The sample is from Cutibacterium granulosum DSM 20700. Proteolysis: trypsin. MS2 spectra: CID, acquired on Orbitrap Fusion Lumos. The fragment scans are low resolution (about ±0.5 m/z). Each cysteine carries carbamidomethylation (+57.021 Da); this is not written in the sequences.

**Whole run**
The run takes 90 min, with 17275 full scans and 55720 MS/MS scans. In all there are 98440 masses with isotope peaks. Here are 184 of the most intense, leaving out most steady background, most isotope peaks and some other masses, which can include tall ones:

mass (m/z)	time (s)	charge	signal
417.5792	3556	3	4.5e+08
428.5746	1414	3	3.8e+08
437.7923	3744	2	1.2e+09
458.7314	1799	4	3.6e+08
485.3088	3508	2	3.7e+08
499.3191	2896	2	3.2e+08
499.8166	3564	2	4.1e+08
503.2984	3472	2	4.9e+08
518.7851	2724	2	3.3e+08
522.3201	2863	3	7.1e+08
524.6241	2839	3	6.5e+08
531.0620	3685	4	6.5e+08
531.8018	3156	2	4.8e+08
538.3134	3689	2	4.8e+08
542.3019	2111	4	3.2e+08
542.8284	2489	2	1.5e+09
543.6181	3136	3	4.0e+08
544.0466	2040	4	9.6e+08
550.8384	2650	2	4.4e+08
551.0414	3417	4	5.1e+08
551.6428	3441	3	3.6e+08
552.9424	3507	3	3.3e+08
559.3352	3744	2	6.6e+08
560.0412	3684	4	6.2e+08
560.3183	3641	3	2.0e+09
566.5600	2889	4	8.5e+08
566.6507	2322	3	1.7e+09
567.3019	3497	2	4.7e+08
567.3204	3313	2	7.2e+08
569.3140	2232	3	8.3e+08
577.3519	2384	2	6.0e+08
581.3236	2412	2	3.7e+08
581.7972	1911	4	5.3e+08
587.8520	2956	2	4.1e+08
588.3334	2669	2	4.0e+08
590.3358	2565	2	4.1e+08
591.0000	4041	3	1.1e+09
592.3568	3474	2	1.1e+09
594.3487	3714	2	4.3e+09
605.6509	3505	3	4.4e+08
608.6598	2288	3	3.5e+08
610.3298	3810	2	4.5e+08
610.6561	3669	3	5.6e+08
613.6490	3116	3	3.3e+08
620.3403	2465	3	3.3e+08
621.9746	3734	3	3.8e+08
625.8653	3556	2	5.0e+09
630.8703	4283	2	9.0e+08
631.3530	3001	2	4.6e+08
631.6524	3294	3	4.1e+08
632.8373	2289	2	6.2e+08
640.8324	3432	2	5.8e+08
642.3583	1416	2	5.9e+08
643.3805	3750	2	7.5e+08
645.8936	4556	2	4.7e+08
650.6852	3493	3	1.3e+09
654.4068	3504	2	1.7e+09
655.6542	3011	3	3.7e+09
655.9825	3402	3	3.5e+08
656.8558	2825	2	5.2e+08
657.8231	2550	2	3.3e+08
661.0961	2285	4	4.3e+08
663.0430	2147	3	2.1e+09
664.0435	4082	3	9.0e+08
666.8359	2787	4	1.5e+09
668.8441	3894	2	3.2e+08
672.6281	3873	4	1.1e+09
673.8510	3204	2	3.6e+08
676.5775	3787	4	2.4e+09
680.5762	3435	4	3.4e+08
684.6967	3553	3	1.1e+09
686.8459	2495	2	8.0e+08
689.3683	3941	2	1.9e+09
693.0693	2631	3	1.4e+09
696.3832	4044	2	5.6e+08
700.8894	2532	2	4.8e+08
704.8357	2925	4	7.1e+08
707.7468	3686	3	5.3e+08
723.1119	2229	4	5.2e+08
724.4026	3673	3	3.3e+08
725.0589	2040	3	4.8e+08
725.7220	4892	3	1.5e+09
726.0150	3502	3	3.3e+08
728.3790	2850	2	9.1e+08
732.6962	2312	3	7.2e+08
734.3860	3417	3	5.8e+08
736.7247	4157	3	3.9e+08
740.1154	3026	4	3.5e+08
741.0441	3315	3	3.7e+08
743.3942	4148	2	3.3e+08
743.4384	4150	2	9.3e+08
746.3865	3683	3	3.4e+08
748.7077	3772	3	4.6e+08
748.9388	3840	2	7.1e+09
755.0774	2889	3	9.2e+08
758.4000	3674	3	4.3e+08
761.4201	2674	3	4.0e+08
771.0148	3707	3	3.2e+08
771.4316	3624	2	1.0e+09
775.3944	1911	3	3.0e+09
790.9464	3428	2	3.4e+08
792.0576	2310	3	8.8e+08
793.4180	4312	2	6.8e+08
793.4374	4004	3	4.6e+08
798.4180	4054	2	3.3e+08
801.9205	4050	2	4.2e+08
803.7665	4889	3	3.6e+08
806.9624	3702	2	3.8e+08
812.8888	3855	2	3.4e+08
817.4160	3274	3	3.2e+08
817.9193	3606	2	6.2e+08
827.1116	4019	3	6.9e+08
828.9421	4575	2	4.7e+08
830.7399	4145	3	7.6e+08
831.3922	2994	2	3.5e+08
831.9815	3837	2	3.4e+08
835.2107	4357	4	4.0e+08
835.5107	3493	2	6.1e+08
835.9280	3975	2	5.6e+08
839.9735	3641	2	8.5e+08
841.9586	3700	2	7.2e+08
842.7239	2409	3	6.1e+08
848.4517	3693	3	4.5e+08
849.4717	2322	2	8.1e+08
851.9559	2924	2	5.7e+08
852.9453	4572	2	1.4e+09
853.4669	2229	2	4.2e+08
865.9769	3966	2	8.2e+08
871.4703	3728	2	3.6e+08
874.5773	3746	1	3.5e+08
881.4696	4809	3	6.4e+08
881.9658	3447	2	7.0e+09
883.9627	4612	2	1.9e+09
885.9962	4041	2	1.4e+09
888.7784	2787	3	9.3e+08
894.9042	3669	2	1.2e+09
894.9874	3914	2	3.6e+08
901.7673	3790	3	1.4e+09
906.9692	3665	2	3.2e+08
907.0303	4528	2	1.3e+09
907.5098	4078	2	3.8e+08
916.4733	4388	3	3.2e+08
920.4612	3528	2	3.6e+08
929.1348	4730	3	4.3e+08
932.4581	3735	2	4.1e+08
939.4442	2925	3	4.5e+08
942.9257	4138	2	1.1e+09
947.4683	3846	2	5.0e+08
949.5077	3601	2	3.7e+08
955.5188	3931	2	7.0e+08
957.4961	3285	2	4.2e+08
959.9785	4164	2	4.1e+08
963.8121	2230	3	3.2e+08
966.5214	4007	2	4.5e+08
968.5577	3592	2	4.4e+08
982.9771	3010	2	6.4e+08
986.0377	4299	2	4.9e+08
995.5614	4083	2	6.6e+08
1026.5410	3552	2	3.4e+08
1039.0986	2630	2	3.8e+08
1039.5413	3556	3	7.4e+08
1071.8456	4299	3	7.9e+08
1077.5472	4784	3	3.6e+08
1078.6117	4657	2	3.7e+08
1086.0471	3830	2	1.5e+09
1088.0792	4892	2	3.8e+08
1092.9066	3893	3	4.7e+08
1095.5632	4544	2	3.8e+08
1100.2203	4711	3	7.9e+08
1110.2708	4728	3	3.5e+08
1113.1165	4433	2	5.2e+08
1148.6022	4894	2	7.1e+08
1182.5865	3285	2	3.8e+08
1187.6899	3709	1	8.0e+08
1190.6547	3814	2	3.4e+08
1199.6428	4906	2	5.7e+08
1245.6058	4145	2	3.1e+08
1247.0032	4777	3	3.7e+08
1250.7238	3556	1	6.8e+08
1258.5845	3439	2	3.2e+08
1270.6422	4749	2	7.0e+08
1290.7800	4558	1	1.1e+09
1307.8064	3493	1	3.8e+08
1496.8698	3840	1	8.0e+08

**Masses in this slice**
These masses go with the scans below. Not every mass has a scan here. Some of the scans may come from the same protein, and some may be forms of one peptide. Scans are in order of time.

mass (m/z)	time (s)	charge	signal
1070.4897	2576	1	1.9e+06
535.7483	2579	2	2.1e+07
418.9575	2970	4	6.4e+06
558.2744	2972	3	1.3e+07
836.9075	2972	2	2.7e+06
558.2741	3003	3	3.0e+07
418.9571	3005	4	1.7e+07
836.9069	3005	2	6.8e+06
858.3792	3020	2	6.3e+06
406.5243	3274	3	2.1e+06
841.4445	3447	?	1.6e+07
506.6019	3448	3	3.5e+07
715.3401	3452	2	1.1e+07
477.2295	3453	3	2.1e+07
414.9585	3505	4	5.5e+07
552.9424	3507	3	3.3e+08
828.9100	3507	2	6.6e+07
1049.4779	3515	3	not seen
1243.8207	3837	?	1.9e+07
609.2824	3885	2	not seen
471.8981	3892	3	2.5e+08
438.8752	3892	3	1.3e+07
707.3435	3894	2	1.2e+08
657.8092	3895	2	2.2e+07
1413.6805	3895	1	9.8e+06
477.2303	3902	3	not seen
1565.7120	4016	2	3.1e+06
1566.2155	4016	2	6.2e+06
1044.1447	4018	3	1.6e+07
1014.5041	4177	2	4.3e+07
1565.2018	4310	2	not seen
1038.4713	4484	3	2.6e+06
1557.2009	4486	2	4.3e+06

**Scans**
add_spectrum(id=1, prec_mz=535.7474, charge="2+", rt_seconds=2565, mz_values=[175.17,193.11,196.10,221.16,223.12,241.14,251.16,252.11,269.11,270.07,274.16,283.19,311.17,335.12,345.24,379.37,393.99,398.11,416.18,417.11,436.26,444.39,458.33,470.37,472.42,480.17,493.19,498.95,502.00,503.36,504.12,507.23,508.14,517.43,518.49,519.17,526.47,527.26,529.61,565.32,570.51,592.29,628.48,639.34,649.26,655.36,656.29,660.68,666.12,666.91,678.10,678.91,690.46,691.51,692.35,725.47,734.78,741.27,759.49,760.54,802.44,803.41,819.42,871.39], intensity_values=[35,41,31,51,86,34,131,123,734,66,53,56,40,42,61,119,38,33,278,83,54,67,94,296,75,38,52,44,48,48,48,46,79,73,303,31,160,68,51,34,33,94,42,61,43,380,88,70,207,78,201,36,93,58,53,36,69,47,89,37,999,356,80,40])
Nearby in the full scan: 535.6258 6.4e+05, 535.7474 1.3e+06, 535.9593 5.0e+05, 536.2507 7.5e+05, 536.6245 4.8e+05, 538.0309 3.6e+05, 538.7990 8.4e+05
Potential peptides:
1) MHFFEGFR 0.99
Annotation: 175.17: y1, 379.37: y3, 655.36: y5, 802.44: y6, 470.37: y7^2, 269.11: b2, 416.18: b3, 692.35: b5, 251.16: b2-H2O, 398.11: b3-H2O, 241.14: a2, 417.11: b3+i, 656.29: y5+i, 803.41: y6+i

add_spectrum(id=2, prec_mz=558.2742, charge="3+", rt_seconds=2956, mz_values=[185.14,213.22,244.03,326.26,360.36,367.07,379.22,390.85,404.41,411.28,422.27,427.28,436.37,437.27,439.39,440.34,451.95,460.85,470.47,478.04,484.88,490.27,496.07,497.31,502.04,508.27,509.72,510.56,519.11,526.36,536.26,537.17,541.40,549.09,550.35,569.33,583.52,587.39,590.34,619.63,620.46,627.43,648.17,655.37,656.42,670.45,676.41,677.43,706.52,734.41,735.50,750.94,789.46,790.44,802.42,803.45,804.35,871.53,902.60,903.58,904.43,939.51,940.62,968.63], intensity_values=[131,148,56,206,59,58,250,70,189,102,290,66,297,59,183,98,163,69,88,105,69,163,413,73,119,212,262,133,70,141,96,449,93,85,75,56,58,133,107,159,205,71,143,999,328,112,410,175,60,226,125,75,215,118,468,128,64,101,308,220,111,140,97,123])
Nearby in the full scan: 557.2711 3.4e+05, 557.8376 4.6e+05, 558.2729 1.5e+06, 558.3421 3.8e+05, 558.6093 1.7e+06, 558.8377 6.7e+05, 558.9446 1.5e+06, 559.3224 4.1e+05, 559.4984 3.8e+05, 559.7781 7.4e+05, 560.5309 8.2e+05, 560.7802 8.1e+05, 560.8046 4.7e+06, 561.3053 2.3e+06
Relative to scan 1, this peptide measures about 602.32 Da heavier. Shared peaks include scan 1's y3, y5, y6 and y7^2. Moved by the same mass: scan 1's b2 to 871.53 (b7 here).
Potential peptides:
1) SRVPFM(ox)HFFEGFR 0.99
Annotation: 379.22: y3, 508.27: y4, 655.37: y5, 802.42: y6, 939.51: y7, 470.47: y7^2, 244.03: b2, 587.39: b5, 734.41: b6, 871.53: b7, 436.37: b7^2, 509.72: b8^2, 583.52: b9^2, 648.17: b10^2, 676.41: b11^2, 490.27: y4-H2O, 326.26: b3-NH3, 422.27: b4-H2O, 569.33: b5-H2O, 427.28: b7-H2O^2, 656.42: y5+i, 735.50: b6+i, 803.45: y6+i, 940.62: y7+i

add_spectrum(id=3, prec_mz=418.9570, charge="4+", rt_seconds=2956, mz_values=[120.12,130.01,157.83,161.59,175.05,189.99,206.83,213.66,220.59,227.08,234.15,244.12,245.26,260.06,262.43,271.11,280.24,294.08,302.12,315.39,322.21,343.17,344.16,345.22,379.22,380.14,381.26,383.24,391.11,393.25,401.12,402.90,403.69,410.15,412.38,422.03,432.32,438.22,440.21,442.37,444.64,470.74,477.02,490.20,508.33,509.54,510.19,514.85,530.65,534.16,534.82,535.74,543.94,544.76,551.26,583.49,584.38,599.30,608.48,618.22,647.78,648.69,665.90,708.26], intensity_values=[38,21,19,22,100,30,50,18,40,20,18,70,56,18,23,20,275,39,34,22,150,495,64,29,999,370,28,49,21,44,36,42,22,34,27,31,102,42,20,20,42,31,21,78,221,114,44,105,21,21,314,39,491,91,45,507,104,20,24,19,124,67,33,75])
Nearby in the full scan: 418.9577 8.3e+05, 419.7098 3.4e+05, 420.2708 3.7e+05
Same neutral mass as scan 2, in a different charge state and at about the same time. Recurring here: scan 2's b2, b9^2, b10^2, y3 and y4.
Potential peptides:
1) SRVPFM(ox)HFFEGFR 0.99
Annotation: 175.05: y1, 322.21: y2, 379.22: y3, 508.33: y4, 543.94: y8^2, 665.90: y10^2, 244.12: b2, 343.17: b3, 440.21: b4, 583.49: b9^2, 647.78: b10^2, 432.32: b10^3, 490.20: y4-H2O, 534.82: y8-H2O^2, 120.12: immonium F, 380.14: y3+i

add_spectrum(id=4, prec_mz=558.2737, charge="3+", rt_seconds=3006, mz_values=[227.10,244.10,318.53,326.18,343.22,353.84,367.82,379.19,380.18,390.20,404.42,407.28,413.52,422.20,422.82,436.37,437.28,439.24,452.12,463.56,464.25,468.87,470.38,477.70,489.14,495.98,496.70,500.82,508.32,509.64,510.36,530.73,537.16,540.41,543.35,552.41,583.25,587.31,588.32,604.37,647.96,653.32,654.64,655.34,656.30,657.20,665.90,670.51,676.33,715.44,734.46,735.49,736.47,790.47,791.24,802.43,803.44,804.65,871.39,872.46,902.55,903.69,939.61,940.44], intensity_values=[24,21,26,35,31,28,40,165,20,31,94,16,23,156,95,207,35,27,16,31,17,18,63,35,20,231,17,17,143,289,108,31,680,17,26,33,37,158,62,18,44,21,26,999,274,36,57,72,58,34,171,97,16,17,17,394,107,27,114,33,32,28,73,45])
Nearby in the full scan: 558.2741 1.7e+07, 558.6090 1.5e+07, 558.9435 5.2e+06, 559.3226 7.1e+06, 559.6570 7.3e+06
Same neutral mass as scan 3, at another charge. Recurring here: that scan's b2, b3, b9^2, b10^2, y3, y4 and y10^2.
Potential peptides:
1) SRVPFM(ox)HFFEGFR 0.99
Annotation: 379.19: y3, 508.32: y4, 655.34: y5, 802.43: y6, 939.61: y7, 470.38: y7^2, 665.90: y10^2, 715.44: y11^2, 244.10: b2, 343.22: b3, 587.31: b5, 734.46: b6, 367.82: b6^2, 871.39: b7, 436.37: b7^2, 509.64: b8^2, 583.25: b9^2, 647.96: b10^2, 676.33: b11^2, 227.10: b2-NH3, 326.18: b3-NH3, 422.20: b4-H2O, 380.18: y3+i, 588.32: b5+i, 656.30: y5+i, 735.49: b6+i, 803.44: y6+i, 872.46: b7+i, 940.44: y7+i

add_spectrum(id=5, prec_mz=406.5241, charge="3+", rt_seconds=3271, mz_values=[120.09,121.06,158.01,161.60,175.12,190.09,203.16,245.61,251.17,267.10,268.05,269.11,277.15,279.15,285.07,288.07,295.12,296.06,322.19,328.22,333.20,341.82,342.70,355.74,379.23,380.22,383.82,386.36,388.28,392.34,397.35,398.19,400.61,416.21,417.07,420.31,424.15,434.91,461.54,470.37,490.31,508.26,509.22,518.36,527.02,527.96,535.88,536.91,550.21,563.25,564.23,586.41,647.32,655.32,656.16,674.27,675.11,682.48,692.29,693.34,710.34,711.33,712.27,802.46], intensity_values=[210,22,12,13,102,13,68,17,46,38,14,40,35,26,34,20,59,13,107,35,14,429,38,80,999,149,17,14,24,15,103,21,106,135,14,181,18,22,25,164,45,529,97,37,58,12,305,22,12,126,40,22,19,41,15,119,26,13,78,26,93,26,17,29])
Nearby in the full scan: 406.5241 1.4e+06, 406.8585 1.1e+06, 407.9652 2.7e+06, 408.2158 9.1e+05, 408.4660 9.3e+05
Relative to scan 1, this peptide measures about 147.07 Da heavier. Recurring here: that scan's y1, y3, y5, y6 and y7^2. Shifted by that mass: scan 1's b2 to 416.21 (b3 here), b3 to 563.25 (b4 here).
Potential peptides:
1) FMHFFEGFR 0.99
Annotation: 175.12: y1, 322.19: y2, 379.23: y3, 508.26: y4, 655.32: y5, 328.22: y5^2, 802.46: y6, 470.37: y7^2, 535.88: y8^2, 279.15: b2, 416.21: b3, 563.25: b4, 710.34: b5, 355.74: b5^2, 420.31: b6^2, 692.29: b5-H2O, 251.17: a2, 388.28: a3, 400.61: precursor-H2O^3, 120.09: immonium F, 380.22: y3+i, 417.07: b3+i, 509.22: y4+i, 564.23: b4+i, 656.16: y5+i, 693.34: b5-H2O+i, 711.33: b5+i

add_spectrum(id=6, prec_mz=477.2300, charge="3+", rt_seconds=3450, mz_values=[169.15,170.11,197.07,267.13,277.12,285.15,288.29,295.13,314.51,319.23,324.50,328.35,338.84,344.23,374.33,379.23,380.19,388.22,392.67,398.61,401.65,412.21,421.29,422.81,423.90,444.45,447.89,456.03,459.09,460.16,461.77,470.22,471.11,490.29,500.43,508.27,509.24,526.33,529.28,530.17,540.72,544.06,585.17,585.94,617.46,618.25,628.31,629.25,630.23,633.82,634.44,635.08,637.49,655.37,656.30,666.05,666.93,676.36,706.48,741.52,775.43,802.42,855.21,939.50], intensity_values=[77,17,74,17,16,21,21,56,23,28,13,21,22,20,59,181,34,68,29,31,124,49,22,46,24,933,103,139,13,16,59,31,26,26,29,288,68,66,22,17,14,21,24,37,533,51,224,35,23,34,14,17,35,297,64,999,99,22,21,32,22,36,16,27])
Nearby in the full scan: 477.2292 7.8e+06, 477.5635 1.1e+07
Against scan 3, this peptide measures about 243.13 Da lighter. Shared peaks include that scan's y3, y4 and y10^2. Shifted by that mass, divided by the ion's charge: scan 3's b4 to 197.07 (b2 here), b10^2 to 526.33 (b8^2 here).
Potential peptides:
1) VPFM(ox)HFFEGFR 0.99
Annotation: 379.23: y3, 508.27: y4, 655.37: y5, 328.35: y5^2, 802.42: y6, 401.65: y6^2, 939.50: y7, 470.22: y7^2, 617.46: y9^2, 666.05: y10^2, 444.45: y10^3, 197.07: b2, 344.23: b3, 775.43: b6, 388.22: b6^2, 526.33: b8^2, 490.29: y4-H2O, 169.15: a2, 628.31: b5 or b10^2, 380.19: y3+i, 509.24: y4+i, 656.30: y5+i

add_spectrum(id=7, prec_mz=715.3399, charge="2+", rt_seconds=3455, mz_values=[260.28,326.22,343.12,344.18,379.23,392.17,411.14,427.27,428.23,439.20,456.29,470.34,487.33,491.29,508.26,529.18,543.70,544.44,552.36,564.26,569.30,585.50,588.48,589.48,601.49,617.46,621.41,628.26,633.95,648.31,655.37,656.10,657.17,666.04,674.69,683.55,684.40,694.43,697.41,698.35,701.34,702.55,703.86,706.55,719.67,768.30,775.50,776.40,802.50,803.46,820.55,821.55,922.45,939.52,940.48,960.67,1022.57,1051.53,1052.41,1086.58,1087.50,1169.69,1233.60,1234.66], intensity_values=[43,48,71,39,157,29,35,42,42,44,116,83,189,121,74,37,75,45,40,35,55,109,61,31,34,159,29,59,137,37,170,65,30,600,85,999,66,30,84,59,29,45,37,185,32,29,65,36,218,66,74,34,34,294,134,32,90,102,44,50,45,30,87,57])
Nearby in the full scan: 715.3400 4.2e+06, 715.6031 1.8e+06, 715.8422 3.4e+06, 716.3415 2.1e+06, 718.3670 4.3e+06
The same neutral mass as scan 6, in a different charge state and at about the same time. Recurring here: scan 6's y3, y4, y5, y6, y7, y7^2, y9^2 and y10^2.
Potential peptides:
1) VPFM(ox)HFFEGFR 0.99
Annotation: 379.23: y3, 508.26: y4, 655.37: y5, 802.50: y6, 939.52: y7, 470.34: y7^2, 1086.58: y8, 1233.60: y9, 617.46: y9^2, 666.04: y10^2, 491.29: b4, 628.26: b5, 775.50: b6, 1051.53: b8, 326.22: b3-H2O, 706.55: precursor-H2O^2, 776.40: b6+i, 803.46: y6+i, 940.48: y7+i, 1052.41: b8+i, 1234.66: y9+i

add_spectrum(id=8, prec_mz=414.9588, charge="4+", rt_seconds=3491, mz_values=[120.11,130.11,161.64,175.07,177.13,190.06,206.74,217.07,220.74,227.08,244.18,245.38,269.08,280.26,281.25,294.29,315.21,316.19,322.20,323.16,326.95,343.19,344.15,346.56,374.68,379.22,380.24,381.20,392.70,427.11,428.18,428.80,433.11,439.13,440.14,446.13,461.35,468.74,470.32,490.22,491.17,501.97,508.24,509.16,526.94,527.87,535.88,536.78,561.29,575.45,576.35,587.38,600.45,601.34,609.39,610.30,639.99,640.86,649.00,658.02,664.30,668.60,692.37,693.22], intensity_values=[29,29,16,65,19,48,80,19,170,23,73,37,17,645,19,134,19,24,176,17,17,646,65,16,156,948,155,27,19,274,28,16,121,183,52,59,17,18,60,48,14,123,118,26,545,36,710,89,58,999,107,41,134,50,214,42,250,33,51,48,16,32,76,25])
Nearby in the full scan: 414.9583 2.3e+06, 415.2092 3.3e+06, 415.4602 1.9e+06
Compared with scan 3, the neutral mass is about 15.99 Da lighter. Recurring here: that scan's b2, b3, y1, y2, y3 and y4. Shifted by that mass, divided by the ion's charge: scan 3's b9^2 to 575.45, b10^2 to 639.99, b10^3 to 427.11, y8^2 to 535.88, y10^2 to 658.02.
Potential peptides:
1) SRVPFMHFFEGFR 0.99
Annotation: 175.07: y1, 322.20: y2, 379.22: y3, 190.06: y3^2, 508.24: y4, 470.32: y7^2, 535.88: y8^2, 609.39: y9^2, 658.02: y10^2, 439.13: y10^3, 244.18: b2, 343.19: b3, 220.74: b4^2, 587.38: b5, 294.29: b5^2, 501.97: b8^2, 575.45: b9^2, 639.99: b10^2, 427.11: b10^3, 490.22: y4-H2O, 526.94: y8-H2O^2, 600.45: y9-H2O^2, 227.08: b2-NH3, 120.11: immonium F, 380.24: y3+i, 491.17: y4-H2O+i, 509.16: y4+i

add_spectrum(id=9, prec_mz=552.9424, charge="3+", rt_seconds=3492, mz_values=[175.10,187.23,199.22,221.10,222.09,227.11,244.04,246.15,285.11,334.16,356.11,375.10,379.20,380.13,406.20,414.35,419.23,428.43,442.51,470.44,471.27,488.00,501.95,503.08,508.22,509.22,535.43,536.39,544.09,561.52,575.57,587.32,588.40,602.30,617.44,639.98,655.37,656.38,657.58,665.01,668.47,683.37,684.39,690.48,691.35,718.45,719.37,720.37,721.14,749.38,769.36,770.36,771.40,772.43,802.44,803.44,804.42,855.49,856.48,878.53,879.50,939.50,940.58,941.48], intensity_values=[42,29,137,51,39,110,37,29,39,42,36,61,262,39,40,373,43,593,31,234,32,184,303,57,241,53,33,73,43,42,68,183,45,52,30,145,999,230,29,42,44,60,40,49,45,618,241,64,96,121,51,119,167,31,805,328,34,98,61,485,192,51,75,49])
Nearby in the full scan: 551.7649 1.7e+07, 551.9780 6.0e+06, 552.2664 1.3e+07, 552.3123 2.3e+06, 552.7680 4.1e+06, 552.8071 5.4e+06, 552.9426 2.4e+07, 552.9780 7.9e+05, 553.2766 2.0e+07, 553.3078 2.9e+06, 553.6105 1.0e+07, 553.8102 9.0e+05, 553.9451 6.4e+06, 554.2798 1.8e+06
Same neutral mass as scan 8, in a different charge state and at about the same time. The peaks in common include that scan's b5, b8^2, b10^2, y1, y3, y4 and y7^2.
Potential peptides:
1) SRVPFMHFFEGFR 0.99
Annotation: 175.10: y1, 379.20: y3, 508.22: y4, 655.37: y5, 802.44: y6, 939.50: y7, 470.44: y7^2, 587.32: b5, 718.45: b6, 855.49: b7, 428.43: b7^2, 501.95: b8^2, 639.98: b10^2, 668.47: b11^2, 227.11: b2-NH3, 380.13: y3+i, 509.22: y4+i, 588.40: b5+i, 656.38: y5+i, 719.37: b6+i, 803.44: y6+i, 856.48: b7+i

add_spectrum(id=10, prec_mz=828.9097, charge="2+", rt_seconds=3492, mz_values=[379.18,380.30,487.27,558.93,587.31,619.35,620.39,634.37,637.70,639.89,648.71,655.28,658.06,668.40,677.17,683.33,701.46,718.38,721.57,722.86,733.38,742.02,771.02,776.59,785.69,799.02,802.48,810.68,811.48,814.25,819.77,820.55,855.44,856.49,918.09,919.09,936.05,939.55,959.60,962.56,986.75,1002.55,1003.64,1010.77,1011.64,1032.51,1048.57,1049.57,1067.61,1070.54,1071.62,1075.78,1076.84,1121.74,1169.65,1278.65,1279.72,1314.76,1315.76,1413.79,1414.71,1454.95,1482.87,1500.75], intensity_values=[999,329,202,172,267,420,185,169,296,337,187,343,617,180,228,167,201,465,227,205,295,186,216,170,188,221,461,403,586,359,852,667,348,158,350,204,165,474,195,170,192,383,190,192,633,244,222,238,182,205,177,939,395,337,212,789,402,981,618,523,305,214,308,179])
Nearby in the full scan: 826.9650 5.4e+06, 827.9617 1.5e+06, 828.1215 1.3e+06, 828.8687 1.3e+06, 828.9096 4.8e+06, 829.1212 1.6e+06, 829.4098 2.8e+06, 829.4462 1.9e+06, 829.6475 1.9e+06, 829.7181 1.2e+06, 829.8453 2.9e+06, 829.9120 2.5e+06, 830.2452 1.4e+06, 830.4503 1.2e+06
Same neutral mass as scan 9, at another charge and at about the same time. The peaks in common include scan 9's b6, b7, b10^2, b11^2, y3, y5, y6 and y7.
Potential peptides:
1) SRVPFMHFFEGFR 0.99
Annotation: 379.18: y3, 655.28: y5, 802.48: y6, 939.55: y7, 1070.54: y8, 1314.76: y10, 658.06: y10^2, 1413.79: y11, 785.69: y12^2, 587.31: b5, 718.38: b6, 855.44: b7, 1002.55: b8, 1278.65: b10, 639.89: b10^2, 668.40: b11^2, 1482.87: b12, 742.02: b12^2, 776.59: y12-H2O^2, 701.46: b6-NH3, 819.77: precursor-H2O^2, 380.30: y3+i, 856.49: b7+i, 1003.64: b8+i, 1071.62: y8+i, 1279.72: b10+i, 1315.76: y10+i, 1414.71: y11+i

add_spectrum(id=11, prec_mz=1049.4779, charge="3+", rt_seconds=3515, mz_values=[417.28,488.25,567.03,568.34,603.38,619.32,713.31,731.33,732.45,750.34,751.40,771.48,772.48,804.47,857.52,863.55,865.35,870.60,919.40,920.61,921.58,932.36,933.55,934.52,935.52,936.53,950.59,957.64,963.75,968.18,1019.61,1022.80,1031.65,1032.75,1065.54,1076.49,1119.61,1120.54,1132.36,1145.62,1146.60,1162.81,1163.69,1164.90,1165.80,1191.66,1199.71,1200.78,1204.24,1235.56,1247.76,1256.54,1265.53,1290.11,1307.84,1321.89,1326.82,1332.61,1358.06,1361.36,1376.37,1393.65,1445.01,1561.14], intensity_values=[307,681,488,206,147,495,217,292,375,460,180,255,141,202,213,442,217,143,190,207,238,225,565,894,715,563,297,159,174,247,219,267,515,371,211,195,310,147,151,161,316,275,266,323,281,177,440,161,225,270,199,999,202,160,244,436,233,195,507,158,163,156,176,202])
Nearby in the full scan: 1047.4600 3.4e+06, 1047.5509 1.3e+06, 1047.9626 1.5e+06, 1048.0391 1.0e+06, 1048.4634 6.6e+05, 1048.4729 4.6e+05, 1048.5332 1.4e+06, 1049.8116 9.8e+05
Potential peptides:
1) QTGFAMLCSSTVQECHDM(ox)ALIAQTATMK 0.90
Annotation: 750.34: y7, 863.55: y8, 932.36: y16^2, 1076.49: y19^2, 1119.61: y20^2, 1199.71: y21^2, 1256.54: y22^2, 1321.89: y23^2, 919.40: b16^2, 488.25: b5-NH3, 731.33: b7-H2O, 1065.54: b10-H2O, 1265.53: b12-H2O, 1393.65: b13-H2O, 751.40: y7+i

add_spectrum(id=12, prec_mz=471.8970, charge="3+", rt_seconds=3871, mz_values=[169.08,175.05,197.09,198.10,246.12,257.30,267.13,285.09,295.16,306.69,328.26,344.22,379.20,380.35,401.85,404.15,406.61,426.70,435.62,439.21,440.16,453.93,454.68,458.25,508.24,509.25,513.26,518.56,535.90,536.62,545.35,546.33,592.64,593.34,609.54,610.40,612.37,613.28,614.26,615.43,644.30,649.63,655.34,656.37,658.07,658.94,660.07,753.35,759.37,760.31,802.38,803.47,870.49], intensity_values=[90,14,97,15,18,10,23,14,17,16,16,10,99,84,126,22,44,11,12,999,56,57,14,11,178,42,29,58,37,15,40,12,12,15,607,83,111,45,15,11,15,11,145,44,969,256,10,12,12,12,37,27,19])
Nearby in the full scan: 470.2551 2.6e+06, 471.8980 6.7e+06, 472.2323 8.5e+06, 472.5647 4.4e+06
Against scan 7, the neutral mass is about 16.00 Da lighter. The peaks in common include that scan's y3, y4, y5 and y6. Moved by the same mass, divided by the ion's charge: that scan's b5 to 612.37, b6 to 759.37, y9^2 to 609.54, y10^2 to 658.07.
Potential peptides:
1) VPFMHFFEGFR 0.99
Annotation: 379.20: y3, 508.24: y4, 655.34: y5, 802.38: y6, 401.85: y6^2, 535.90: y8^2, 609.54: y9^2, 406.61: y9^3, 658.07: y10^2, 439.21: y10^3, 197.09: b2, 612.37: b5, 759.37: b6, 453.93: b7^2, 169.08: a2, 613.28: b5+i, 656.37: y5+i

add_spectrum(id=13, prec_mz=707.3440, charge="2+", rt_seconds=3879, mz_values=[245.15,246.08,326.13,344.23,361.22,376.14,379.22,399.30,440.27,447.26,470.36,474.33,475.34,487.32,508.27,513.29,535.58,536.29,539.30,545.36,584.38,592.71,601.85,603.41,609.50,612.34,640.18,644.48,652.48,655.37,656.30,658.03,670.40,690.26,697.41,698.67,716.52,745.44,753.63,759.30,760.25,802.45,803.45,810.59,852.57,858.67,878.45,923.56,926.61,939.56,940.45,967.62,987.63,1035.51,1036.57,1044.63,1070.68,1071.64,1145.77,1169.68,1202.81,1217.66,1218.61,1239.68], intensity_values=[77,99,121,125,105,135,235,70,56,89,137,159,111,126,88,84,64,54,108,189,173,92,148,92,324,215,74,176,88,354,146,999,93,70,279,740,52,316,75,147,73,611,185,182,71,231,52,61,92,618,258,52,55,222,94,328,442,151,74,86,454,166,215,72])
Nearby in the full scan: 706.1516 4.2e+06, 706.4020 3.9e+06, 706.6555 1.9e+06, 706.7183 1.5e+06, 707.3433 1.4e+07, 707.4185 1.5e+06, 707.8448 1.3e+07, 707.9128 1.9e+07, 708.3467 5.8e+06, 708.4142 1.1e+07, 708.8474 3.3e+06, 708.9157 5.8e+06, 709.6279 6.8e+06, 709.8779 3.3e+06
The same neutral mass as scan 12, in a different charge state and at about the same time. Recurring here: scan 12's b5, b6, y3, y4, y5, y6, y9^2 and y10^2.
Potential peptides:
1) VPFMHFFEGFR 0.99
Annotation: 379.22: y3, 508.27: y4, 655.37: y5, 802.45: y6, 939.56: y7, 470.36: y7^2, 1070.68: y8, 1217.66: y9, 609.50: y9^2, 658.03: y10^2, 344.23: b3, 475.34: b4, 612.34: b5, 759.30: b6, 1035.51: b8, 1239.68: b10, 361.22: y3-H2O, 447.26: a4, 584.38: a5, 878.45: a7, 698.67: precursor-H2O^2, 656.30: y5+i, 760.25: b6+i, 803.45: y6+i, 940.45: y7+i, 1036.57: b8+i, 1071.64: y8+i

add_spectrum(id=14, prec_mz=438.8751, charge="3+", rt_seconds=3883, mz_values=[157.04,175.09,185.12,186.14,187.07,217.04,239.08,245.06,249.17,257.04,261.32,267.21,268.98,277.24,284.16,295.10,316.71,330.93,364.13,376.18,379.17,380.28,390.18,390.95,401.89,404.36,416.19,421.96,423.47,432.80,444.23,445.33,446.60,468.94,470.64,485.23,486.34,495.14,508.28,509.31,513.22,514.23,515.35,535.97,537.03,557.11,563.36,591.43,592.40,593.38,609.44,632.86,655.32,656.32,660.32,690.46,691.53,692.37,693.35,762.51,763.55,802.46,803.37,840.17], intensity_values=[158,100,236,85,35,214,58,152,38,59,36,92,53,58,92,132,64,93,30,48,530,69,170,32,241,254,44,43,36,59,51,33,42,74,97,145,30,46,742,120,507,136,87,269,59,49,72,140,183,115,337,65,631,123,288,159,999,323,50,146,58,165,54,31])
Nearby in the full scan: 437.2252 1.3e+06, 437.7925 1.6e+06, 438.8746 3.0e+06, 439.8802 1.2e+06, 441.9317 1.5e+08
Relative to scan 5, the neutral mass is about 97.05 Da heavier. Recurring here: scan 5's y1, y3, y4, y5, y6, y7^2 and y8^2. Moved by the same mass, divided by the ion's charge: scan 5's b2 to 376.18 (b3 here), b3 to 513.22 (b4 here), b4 to 660.32 (b5 here), b5^2 to 404.36 (b6^2 here), b6^2 to 468.94 (b7^2 here).
Potential peptides:
1) PFMHFFEGFR 0.99
Annotation: 175.09: y1, 379.17: y3, 508.28: y4, 655.32: y5, 802.46: y6, 401.89: y6^2, 470.64: y7^2, 535.97: y8^2, 609.44: y9^2, 245.06: b2, 376.18: b3, 513.22: b4, 660.32: b5, 330.93: b5^2, 404.36: b6^2, 468.94: b7^2, 157.04: y1-H2O, 217.04: a2, 485.23: a4, 380.28: y3+i, 509.31: y4+i, 514.23: b4+i, 656.32: y5+i, 803.37: y6+i

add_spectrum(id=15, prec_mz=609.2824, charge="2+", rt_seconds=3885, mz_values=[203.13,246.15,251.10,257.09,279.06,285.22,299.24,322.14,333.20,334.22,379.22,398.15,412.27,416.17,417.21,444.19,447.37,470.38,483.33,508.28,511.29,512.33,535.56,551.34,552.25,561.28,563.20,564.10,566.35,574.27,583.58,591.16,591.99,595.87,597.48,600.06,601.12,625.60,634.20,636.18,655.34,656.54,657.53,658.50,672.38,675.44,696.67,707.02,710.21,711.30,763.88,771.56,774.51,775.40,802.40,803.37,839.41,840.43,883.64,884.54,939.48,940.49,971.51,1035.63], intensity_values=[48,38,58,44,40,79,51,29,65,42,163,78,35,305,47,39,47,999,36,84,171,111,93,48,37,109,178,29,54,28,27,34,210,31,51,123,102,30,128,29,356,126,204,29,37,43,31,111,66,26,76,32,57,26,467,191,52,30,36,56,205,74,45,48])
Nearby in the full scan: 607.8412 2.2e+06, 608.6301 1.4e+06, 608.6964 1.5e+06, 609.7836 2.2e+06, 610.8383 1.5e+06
Same neutral mass as scan 5, at another charge, but 10 min later. The peaks in common include that scan's b3, b4, y2, y3, y4, y5, y6 and y7^2.
Potential peptides:
1) FMHFFEGFR 0.99
Annotation: 322.14: y2, 379.22: y3, 508.28: y4, 655.34: y5, 802.40: y6, 939.48: y7, 470.38: y7^2, 279.06: b2, 416.17: b3, 563.20: b4, 839.41: b6, 398.15: b3-H2O, 251.10: a2, 600.06: precursor-H2O^2, 417.21: b3+i, 564.10: b4+i, 803.37: y6+i, 840.43: b6+i, 940.49: y7+i

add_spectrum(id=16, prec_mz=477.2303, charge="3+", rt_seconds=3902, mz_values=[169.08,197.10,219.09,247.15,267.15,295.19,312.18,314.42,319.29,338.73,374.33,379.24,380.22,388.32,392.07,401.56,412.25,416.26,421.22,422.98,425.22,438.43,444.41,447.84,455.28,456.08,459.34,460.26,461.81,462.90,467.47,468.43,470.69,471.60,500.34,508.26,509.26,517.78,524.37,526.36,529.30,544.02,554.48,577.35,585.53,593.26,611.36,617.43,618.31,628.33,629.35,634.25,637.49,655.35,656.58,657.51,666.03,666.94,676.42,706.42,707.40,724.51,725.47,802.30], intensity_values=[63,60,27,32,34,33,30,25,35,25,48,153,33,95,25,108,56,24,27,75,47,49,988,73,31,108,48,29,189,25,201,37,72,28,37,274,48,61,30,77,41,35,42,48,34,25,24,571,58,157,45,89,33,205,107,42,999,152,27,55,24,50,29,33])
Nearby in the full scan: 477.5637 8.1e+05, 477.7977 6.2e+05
Same precursor as scan 6, but 8 min later. Recurring here: that scan's b6^2, y3, y4, y5, y6^2, y9^2, y10^2 and y10^3.
Potential peptides:
1) VPFM(ox)HFFEGFR 0.99
Annotation: 379.24: y3, 508.26: y4, 655.35: y5, 401.56: y6^2, 617.43: y9^2, 666.03: y10^2, 444.41: y10^3, 197.10: b2, 388.32: b6^2, 461.81: b7^2, 628.33: b5 or b10^2, 380.22: y3+i, 509.26: y4+i

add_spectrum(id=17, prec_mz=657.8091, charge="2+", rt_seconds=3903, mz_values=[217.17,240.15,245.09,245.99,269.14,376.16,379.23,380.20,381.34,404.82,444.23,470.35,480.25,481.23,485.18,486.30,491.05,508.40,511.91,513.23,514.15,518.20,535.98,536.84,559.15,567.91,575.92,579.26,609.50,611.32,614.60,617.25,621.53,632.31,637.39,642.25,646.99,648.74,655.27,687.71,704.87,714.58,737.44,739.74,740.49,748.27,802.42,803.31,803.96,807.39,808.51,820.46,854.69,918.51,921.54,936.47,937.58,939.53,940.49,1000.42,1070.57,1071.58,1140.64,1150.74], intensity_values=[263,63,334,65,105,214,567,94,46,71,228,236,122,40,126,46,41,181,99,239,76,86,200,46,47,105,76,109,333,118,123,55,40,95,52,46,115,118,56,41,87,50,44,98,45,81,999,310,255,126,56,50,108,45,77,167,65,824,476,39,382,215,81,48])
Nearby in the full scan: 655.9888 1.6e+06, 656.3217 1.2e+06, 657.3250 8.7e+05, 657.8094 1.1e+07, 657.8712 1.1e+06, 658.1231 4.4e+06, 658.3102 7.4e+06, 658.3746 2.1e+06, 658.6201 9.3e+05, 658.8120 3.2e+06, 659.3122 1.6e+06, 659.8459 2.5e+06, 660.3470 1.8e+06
The same neutral mass as scan 14, in a different charge state and at about the same time. The peaks in common include scan 14's b4, y3, y4, y5, y6, y7^2, y8^2 and y9^2.
Potential peptides:
1) PFMHFFEGFR 0.99
Annotation: 379.23: y3, 508.40: y4, 655.27: y5, 802.42: y6, 939.53: y7, 470.35: y7^2, 1070.57: y8, 535.98: y8^2, 609.50: y9^2, 245.09: b2, 376.16: b3, 513.23: b4, 807.39: b6, 936.47: b7, 1140.64: b9, 637.39: y5-H2O, 921.54: y7-H2O, 642.25: b5-H2O, 918.51: b7-H2O, 217.17: a2, 485.18: a4, 632.31: a5, 648.74: precursor-H2O^2, 380.20: y3+i, 514.15: b4+i, 803.31: y6+i, 808.51: b6+i, 937.58: b7+i, 940.49: y7+i, 1071.58: y8+i

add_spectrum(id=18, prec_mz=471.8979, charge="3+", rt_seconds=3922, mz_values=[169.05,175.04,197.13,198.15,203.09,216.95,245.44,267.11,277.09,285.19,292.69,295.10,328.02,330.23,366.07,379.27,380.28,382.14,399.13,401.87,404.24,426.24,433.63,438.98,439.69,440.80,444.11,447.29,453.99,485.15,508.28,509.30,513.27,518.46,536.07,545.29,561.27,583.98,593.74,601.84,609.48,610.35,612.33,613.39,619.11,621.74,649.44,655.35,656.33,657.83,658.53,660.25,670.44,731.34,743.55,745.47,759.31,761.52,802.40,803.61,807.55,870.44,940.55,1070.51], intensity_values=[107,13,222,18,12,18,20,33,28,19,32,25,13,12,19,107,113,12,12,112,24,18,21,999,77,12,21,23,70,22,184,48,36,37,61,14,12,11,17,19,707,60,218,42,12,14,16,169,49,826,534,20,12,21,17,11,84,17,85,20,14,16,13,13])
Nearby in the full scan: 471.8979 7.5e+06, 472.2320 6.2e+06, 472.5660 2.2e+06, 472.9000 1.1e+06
The same neutral mass as scan 13, in a different charge state. The peaks in common include that scan's b6, y3, y4, y5, y6, y8, y9^2 and y10^2.
Potential peptides:
1) VPFMHFFEGFR 0.99
Annotation: 379.27: y3, 508.28: y4, 655.35: y5, 802.40: y6, 401.87: y6^2, 1070.51: y8, 536.07: y8^2, 609.48: y9^2, 657.83: y10^2, 438.98: y10^3, 197.13: b2, 612.33: b5, 759.31: b6, 380.28: b6^2, 453.99: b7^2, 518.46: b8^2, 169.05: a2, 447.29: a4, 613.39: b5+i, 656.33: y5+i

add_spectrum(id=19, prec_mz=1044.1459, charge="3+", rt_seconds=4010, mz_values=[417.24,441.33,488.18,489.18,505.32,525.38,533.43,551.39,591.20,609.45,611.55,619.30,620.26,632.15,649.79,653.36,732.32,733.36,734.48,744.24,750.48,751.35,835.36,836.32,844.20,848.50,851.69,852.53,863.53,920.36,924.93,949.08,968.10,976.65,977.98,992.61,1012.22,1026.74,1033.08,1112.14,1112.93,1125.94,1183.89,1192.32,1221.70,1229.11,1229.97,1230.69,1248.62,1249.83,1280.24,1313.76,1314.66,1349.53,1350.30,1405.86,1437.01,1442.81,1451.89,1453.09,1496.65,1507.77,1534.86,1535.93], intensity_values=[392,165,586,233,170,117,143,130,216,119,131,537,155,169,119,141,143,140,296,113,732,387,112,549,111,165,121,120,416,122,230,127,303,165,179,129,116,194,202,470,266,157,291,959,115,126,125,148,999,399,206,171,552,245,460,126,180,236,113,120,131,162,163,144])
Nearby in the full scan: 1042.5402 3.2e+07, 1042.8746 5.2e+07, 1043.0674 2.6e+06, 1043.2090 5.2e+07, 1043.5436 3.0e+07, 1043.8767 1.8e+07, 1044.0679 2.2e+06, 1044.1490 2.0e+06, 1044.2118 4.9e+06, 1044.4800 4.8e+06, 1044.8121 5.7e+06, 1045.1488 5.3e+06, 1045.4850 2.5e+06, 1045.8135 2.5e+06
Against scan 11, this peptide measures about 16.00 Da lighter. The peaks in common include scan 11's y7 and y8. Shifted by that mass, divided by the ion's charge: that scan's y23^2 to 1313.76.
Potential peptides:
1) QTGFAMLCSSTVQECHDMALIAQTATMK 0.60
2) other 0.40
Annotation: 551.39: y5, 750.48: y7, 863.53: y8, 976.65: y9, 649.79: y17^3, 1313.76: y23^2, 1349.53: y24^2, 949.08: y25^3, 505.32: b5, 417.24: b4-NH3, 488.18: b5-NH3, 619.30: b6-NH3, 732.32: b7-NH3 or y7-H2O, 968.10: y26^3 or b17-H2O^2, 489.18: b5-NH3+i, 620.26: b6-NH3+i, 751.35: y7+i

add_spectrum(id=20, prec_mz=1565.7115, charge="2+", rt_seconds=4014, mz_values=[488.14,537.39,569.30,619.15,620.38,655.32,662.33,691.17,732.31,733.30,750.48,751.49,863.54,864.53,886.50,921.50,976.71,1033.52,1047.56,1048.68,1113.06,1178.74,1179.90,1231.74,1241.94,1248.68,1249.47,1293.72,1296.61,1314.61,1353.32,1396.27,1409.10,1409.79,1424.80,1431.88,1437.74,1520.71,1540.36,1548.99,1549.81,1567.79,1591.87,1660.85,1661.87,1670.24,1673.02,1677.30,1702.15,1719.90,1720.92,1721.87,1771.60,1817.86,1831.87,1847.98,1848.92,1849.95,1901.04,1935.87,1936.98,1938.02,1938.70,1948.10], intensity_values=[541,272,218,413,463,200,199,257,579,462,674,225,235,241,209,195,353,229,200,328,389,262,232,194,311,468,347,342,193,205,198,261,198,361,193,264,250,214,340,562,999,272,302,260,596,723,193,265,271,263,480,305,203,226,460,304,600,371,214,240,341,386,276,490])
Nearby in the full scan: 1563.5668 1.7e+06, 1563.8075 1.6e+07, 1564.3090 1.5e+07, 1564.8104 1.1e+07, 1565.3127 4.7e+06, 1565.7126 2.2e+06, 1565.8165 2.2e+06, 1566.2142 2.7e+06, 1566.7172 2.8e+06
Potential peptides:
1) QTGFAMLCSSTVQECHDMALIAQTATMK 0.90
Annotation: 750.48: y7, 863.54: y8, 976.71: y9, 1047.56: y10, 1178.74: y11, 1293.72: y12, 1719.90: y15, 1847.98: y16, 662.33: y6-NH3, 732.31: b7-NH3, 1935.87: b17-NH3, 751.49: y7+i, 1179.90: y11+i, 1936.98: b17-NH3+i

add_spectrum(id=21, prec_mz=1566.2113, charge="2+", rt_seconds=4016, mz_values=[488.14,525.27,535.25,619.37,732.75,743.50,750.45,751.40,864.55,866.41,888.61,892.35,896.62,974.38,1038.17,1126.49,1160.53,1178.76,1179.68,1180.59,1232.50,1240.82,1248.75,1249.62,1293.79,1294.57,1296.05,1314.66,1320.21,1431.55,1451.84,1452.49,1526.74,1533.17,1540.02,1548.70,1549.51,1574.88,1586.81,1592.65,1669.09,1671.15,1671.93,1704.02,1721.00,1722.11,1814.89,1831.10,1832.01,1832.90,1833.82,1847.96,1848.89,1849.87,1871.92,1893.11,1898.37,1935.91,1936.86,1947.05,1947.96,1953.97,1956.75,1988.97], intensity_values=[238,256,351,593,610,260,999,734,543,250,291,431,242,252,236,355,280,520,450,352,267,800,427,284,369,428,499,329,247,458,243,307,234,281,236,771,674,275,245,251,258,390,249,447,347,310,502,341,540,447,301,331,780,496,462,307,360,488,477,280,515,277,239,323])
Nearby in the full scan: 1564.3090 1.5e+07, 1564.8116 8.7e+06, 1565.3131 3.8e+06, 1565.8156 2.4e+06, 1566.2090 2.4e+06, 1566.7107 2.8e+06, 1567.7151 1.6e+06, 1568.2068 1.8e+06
Potential peptides:
1) QTGFAMLCSSTVQECHDMALIAQ(deam)TATMK 0.75
2) other 0.25
Annotation: 864.55: y8, 1179.68: y11, 1294.57: y12, 1721.00: y15, 1848.89: y16, 1947.96: y17, 974.38: y17^2, 1248.75: y22^2, 1451.84: y26^2, 488.14: b5-NH3, 619.37: b6-NH3, 892.35: b8-NH3, 1180.59: y11+i, 1722.11: y15+i, 1849.87: y16+i

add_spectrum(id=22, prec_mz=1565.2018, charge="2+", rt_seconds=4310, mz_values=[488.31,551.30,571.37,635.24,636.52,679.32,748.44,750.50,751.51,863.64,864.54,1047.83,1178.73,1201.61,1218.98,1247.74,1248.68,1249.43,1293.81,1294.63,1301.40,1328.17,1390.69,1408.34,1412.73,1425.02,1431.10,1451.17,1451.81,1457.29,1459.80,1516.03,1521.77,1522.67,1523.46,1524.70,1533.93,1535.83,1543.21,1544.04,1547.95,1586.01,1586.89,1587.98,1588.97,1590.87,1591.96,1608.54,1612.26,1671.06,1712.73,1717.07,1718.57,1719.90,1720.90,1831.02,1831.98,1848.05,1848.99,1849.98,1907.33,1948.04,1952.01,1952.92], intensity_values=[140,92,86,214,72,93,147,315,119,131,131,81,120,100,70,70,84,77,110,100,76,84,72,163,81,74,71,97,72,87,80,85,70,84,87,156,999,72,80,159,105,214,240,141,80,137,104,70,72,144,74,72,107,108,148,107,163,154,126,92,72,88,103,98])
Against scan 20, the neutral mass is about 1.02 Da lighter. The peaks in common include scan 20's y7, y8, y10, y11, y12, y15 and y16.
Potential peptides:
1) (pyro)-QTGFAM(ox)LCSSTVQECHDMALIAQTATMK 0.99
Annotation: 551.30: y5, 679.32: y6, 750.50: y7, 863.64: y8, 1047.83: y10, 1178.73: y11, 1293.81: y12, 1590.87: y14, 1719.90: y15, 1848.05: y16, 488.31: b5, 635.24: b6, 748.44: b7, 1952.01: b17, 1412.73: y13-H2O, 1521.77: b14-H2O, 1522.67: b14-NH3, 751.51: y7+i, 1294.63: y12+i, 1591.96: y14+i, 1848.99: y16+i, 1952.92: b17+i

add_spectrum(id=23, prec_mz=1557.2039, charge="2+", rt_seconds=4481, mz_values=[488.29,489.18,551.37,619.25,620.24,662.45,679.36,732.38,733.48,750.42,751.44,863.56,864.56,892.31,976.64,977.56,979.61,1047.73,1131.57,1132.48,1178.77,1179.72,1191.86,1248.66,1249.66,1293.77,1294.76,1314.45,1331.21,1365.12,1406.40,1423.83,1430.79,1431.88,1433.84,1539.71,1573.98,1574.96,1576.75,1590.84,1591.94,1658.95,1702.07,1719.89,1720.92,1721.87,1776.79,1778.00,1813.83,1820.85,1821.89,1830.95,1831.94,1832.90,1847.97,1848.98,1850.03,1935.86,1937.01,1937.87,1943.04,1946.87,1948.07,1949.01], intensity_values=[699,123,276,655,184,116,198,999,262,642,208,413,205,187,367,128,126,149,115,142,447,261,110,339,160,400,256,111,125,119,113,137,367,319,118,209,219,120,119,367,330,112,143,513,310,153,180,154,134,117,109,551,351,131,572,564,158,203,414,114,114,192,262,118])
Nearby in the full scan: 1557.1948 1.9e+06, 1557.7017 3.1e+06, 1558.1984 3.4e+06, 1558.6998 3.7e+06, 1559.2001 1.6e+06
Compared with scan 22, this peptide measures about 16.00 Da lighter. Recurring here: that scan's y7, y8, y10, y11, y12, y14, y15 and y16. Moved by the same mass: scan 22's b6 to 619.25, b7 to 732.38, b17 to 1935.86.
Potential peptides:
1) (pyro)-QTGFAMLCSSTVQECHDMALIAQTATMK 0.99
Annotation: 551.37: y5, 679.36: y6, 750.42: y7, 863.56: y8, 976.64: y9, 1047.73: y10, 1178.77: y11, 1293.77: y12, 1430.79: y13, 1590.84: y14, 1719.89: y15, 1847.97: y16, 1946.87: y17, 1191.86: y21^2, 488.29: b5, 619.25: b6, 732.38: b7, 979.61: b9, 1820.85: b16, 1935.86: b17, 662.45: y6-NH3, 1830.95: y16-NH3, 489.18: b5+i, 620.24: b6+i, 751.44: y7+i, 864.56: y8+i, 977.56: y9+i, 1179.72: y11+i, 1294.76: y12+i, 1431.88: y13+i, 1591.94: y14+i, 1720.92: y15+i, 1821.89: b16+i, 1831.94: y16-NH3+i, 1848.98: y16+i, 1948.07: y17+i

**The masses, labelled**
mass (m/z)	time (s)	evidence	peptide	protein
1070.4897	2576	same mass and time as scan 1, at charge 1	MHFFEGFR	Pyruvate-flavodoxin oxidoreductase (A0A9X5R0A4)
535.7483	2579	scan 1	MHFFEGFR	Pyruvate-flavodoxin oxidoreductase (A0A9X5R0A4)
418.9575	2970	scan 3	SRVPFM(ox)HFFEGFR	Pyruvate-flavodoxin oxidoreductase (A0A9X5R0A4)
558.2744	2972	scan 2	SRVPFM(ox)HFFEGFR	Pyruvate-flavodoxin oxidoreductase (A0A9X5R0A4)
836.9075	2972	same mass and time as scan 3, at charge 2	SRVPFM(ox)HFFEGFR	Pyruvate-flavodoxin oxidoreductase (A0A9X5R0A4)
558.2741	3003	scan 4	SRVPFM(ox)HFFEGFR	Pyruvate-flavodoxin oxidoreductase (A0A9X5R0A4)
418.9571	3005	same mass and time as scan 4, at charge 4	SRVPFM(ox)HFFEGFR	Pyruvate-flavodoxin oxidoreductase (A0A9X5R0A4)
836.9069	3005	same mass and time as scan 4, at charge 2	SRVPFM(ox)HFFEGFR	Pyruvate-flavodoxin oxidoreductase (A0A9X5R0A4)
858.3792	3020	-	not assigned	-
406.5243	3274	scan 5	FMHFFEGFR	Pyruvate-flavodoxin oxidoreductase (A0A9X5R0A4)
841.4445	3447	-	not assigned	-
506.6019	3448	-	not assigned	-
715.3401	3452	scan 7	VPFM(ox)HFFEGFR	Pyruvate-flavodoxin oxidoreductase (A0A9X5R0A4)
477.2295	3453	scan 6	VPFM(ox)HFFEGFR	Pyruvate-flavodoxin oxidoreductase (A0A9X5R0A4)
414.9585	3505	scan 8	SRVPFMHFFEGFR	Pyruvate-flavodoxin oxidoreductase (A0A9X5R0A4)
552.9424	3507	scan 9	SRVPFMHFFEGFR	Pyruvate-flavodoxin oxidoreductase (A0A9X5R0A4)
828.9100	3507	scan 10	SRVPFMHFFEGFR	Pyruvate-flavodoxin oxidoreductase (A0A9X5R0A4)
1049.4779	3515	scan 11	QTGFAMLCSSTVQECHDM(ox)ALIAQTATMK	Pyruvate-flavodoxin oxidoreductase (A0A9X5R0A4)
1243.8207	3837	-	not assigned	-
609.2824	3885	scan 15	FMHFFEGFR	Pyruvate-flavodoxin oxidoreductase (A0A9X5R0A4)
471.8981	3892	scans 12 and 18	VPFMHFFEGFR	Pyruvate-flavodoxin oxidoreductase (A0A9X5R0A4)
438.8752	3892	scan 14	PFMHFFEGFR	Pyruvate-flavodoxin oxidoreductase (A0A9X5R0A4)
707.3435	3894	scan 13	VPFMHFFEGFR	Pyruvate-flavodoxin oxidoreductase (A0A9X5R0A4)
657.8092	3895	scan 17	PFMHFFEGFR	Pyruvate-flavodoxin oxidoreductase (A0A9X5R0A4)
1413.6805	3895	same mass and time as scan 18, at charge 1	VPFMHFFEGFR	Pyruvate-flavodoxin oxidoreductase (A0A9X5R0A4)
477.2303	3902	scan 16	VPFM(ox)HFFEGFR	Pyruvate-flavodoxin oxidoreductase (A0A9X5R0A4)
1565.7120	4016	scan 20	QTGFAMLCSSTVQECHDMALIAQTATMK	Pyruvate-flavodoxin oxidoreductase (A0A9X5R0A4)
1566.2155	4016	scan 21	QTGFAMLCSSTVQECHDMALIAQ(deam)TATMK (uncertain)	Pyruvate-flavodoxin oxidoreductase (A0A9X5R0A4), if the peptide is right
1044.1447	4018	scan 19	QTGFAMLCSSTVQECHDMALIAQTATMK (uncertain)	Pyruvate-flavodoxin oxidoreductase (A0A9X5R0A4), if the peptide is right
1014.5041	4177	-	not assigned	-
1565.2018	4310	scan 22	(pyro)-QTGFAM(ox)LCSSTVQECHDMALIAQTATMK	Pyruvate-flavodoxin oxidoreductase (A0A9X5R0A4)
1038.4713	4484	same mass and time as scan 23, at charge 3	(pyro)-QTGFAMLCSSTVQECHDMALIAQTATMK	Pyruvate-flavodoxin oxidoreductase (A0A9X5R0A4)
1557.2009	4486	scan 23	(pyro)-QTGFAMLCSSTVQECHDMALIAQTATMK	Pyruvate-flavodoxin oxidoreductase (A0A9X5R0A4)

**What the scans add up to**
- Scans 1, 2, 3, 4, 5, 6, 7, 8, 9, 10, 11, 12, 13, 14, 15, 16, 17, 18, 20, 22 and 23: 6 peptides of Pyruvate-flavodoxin oxidoreductase (L860_08700, A0A9X5R0A4). These scans cover residues 135-175 of its 1199 residues. Scans 19 and 21 may belong here too.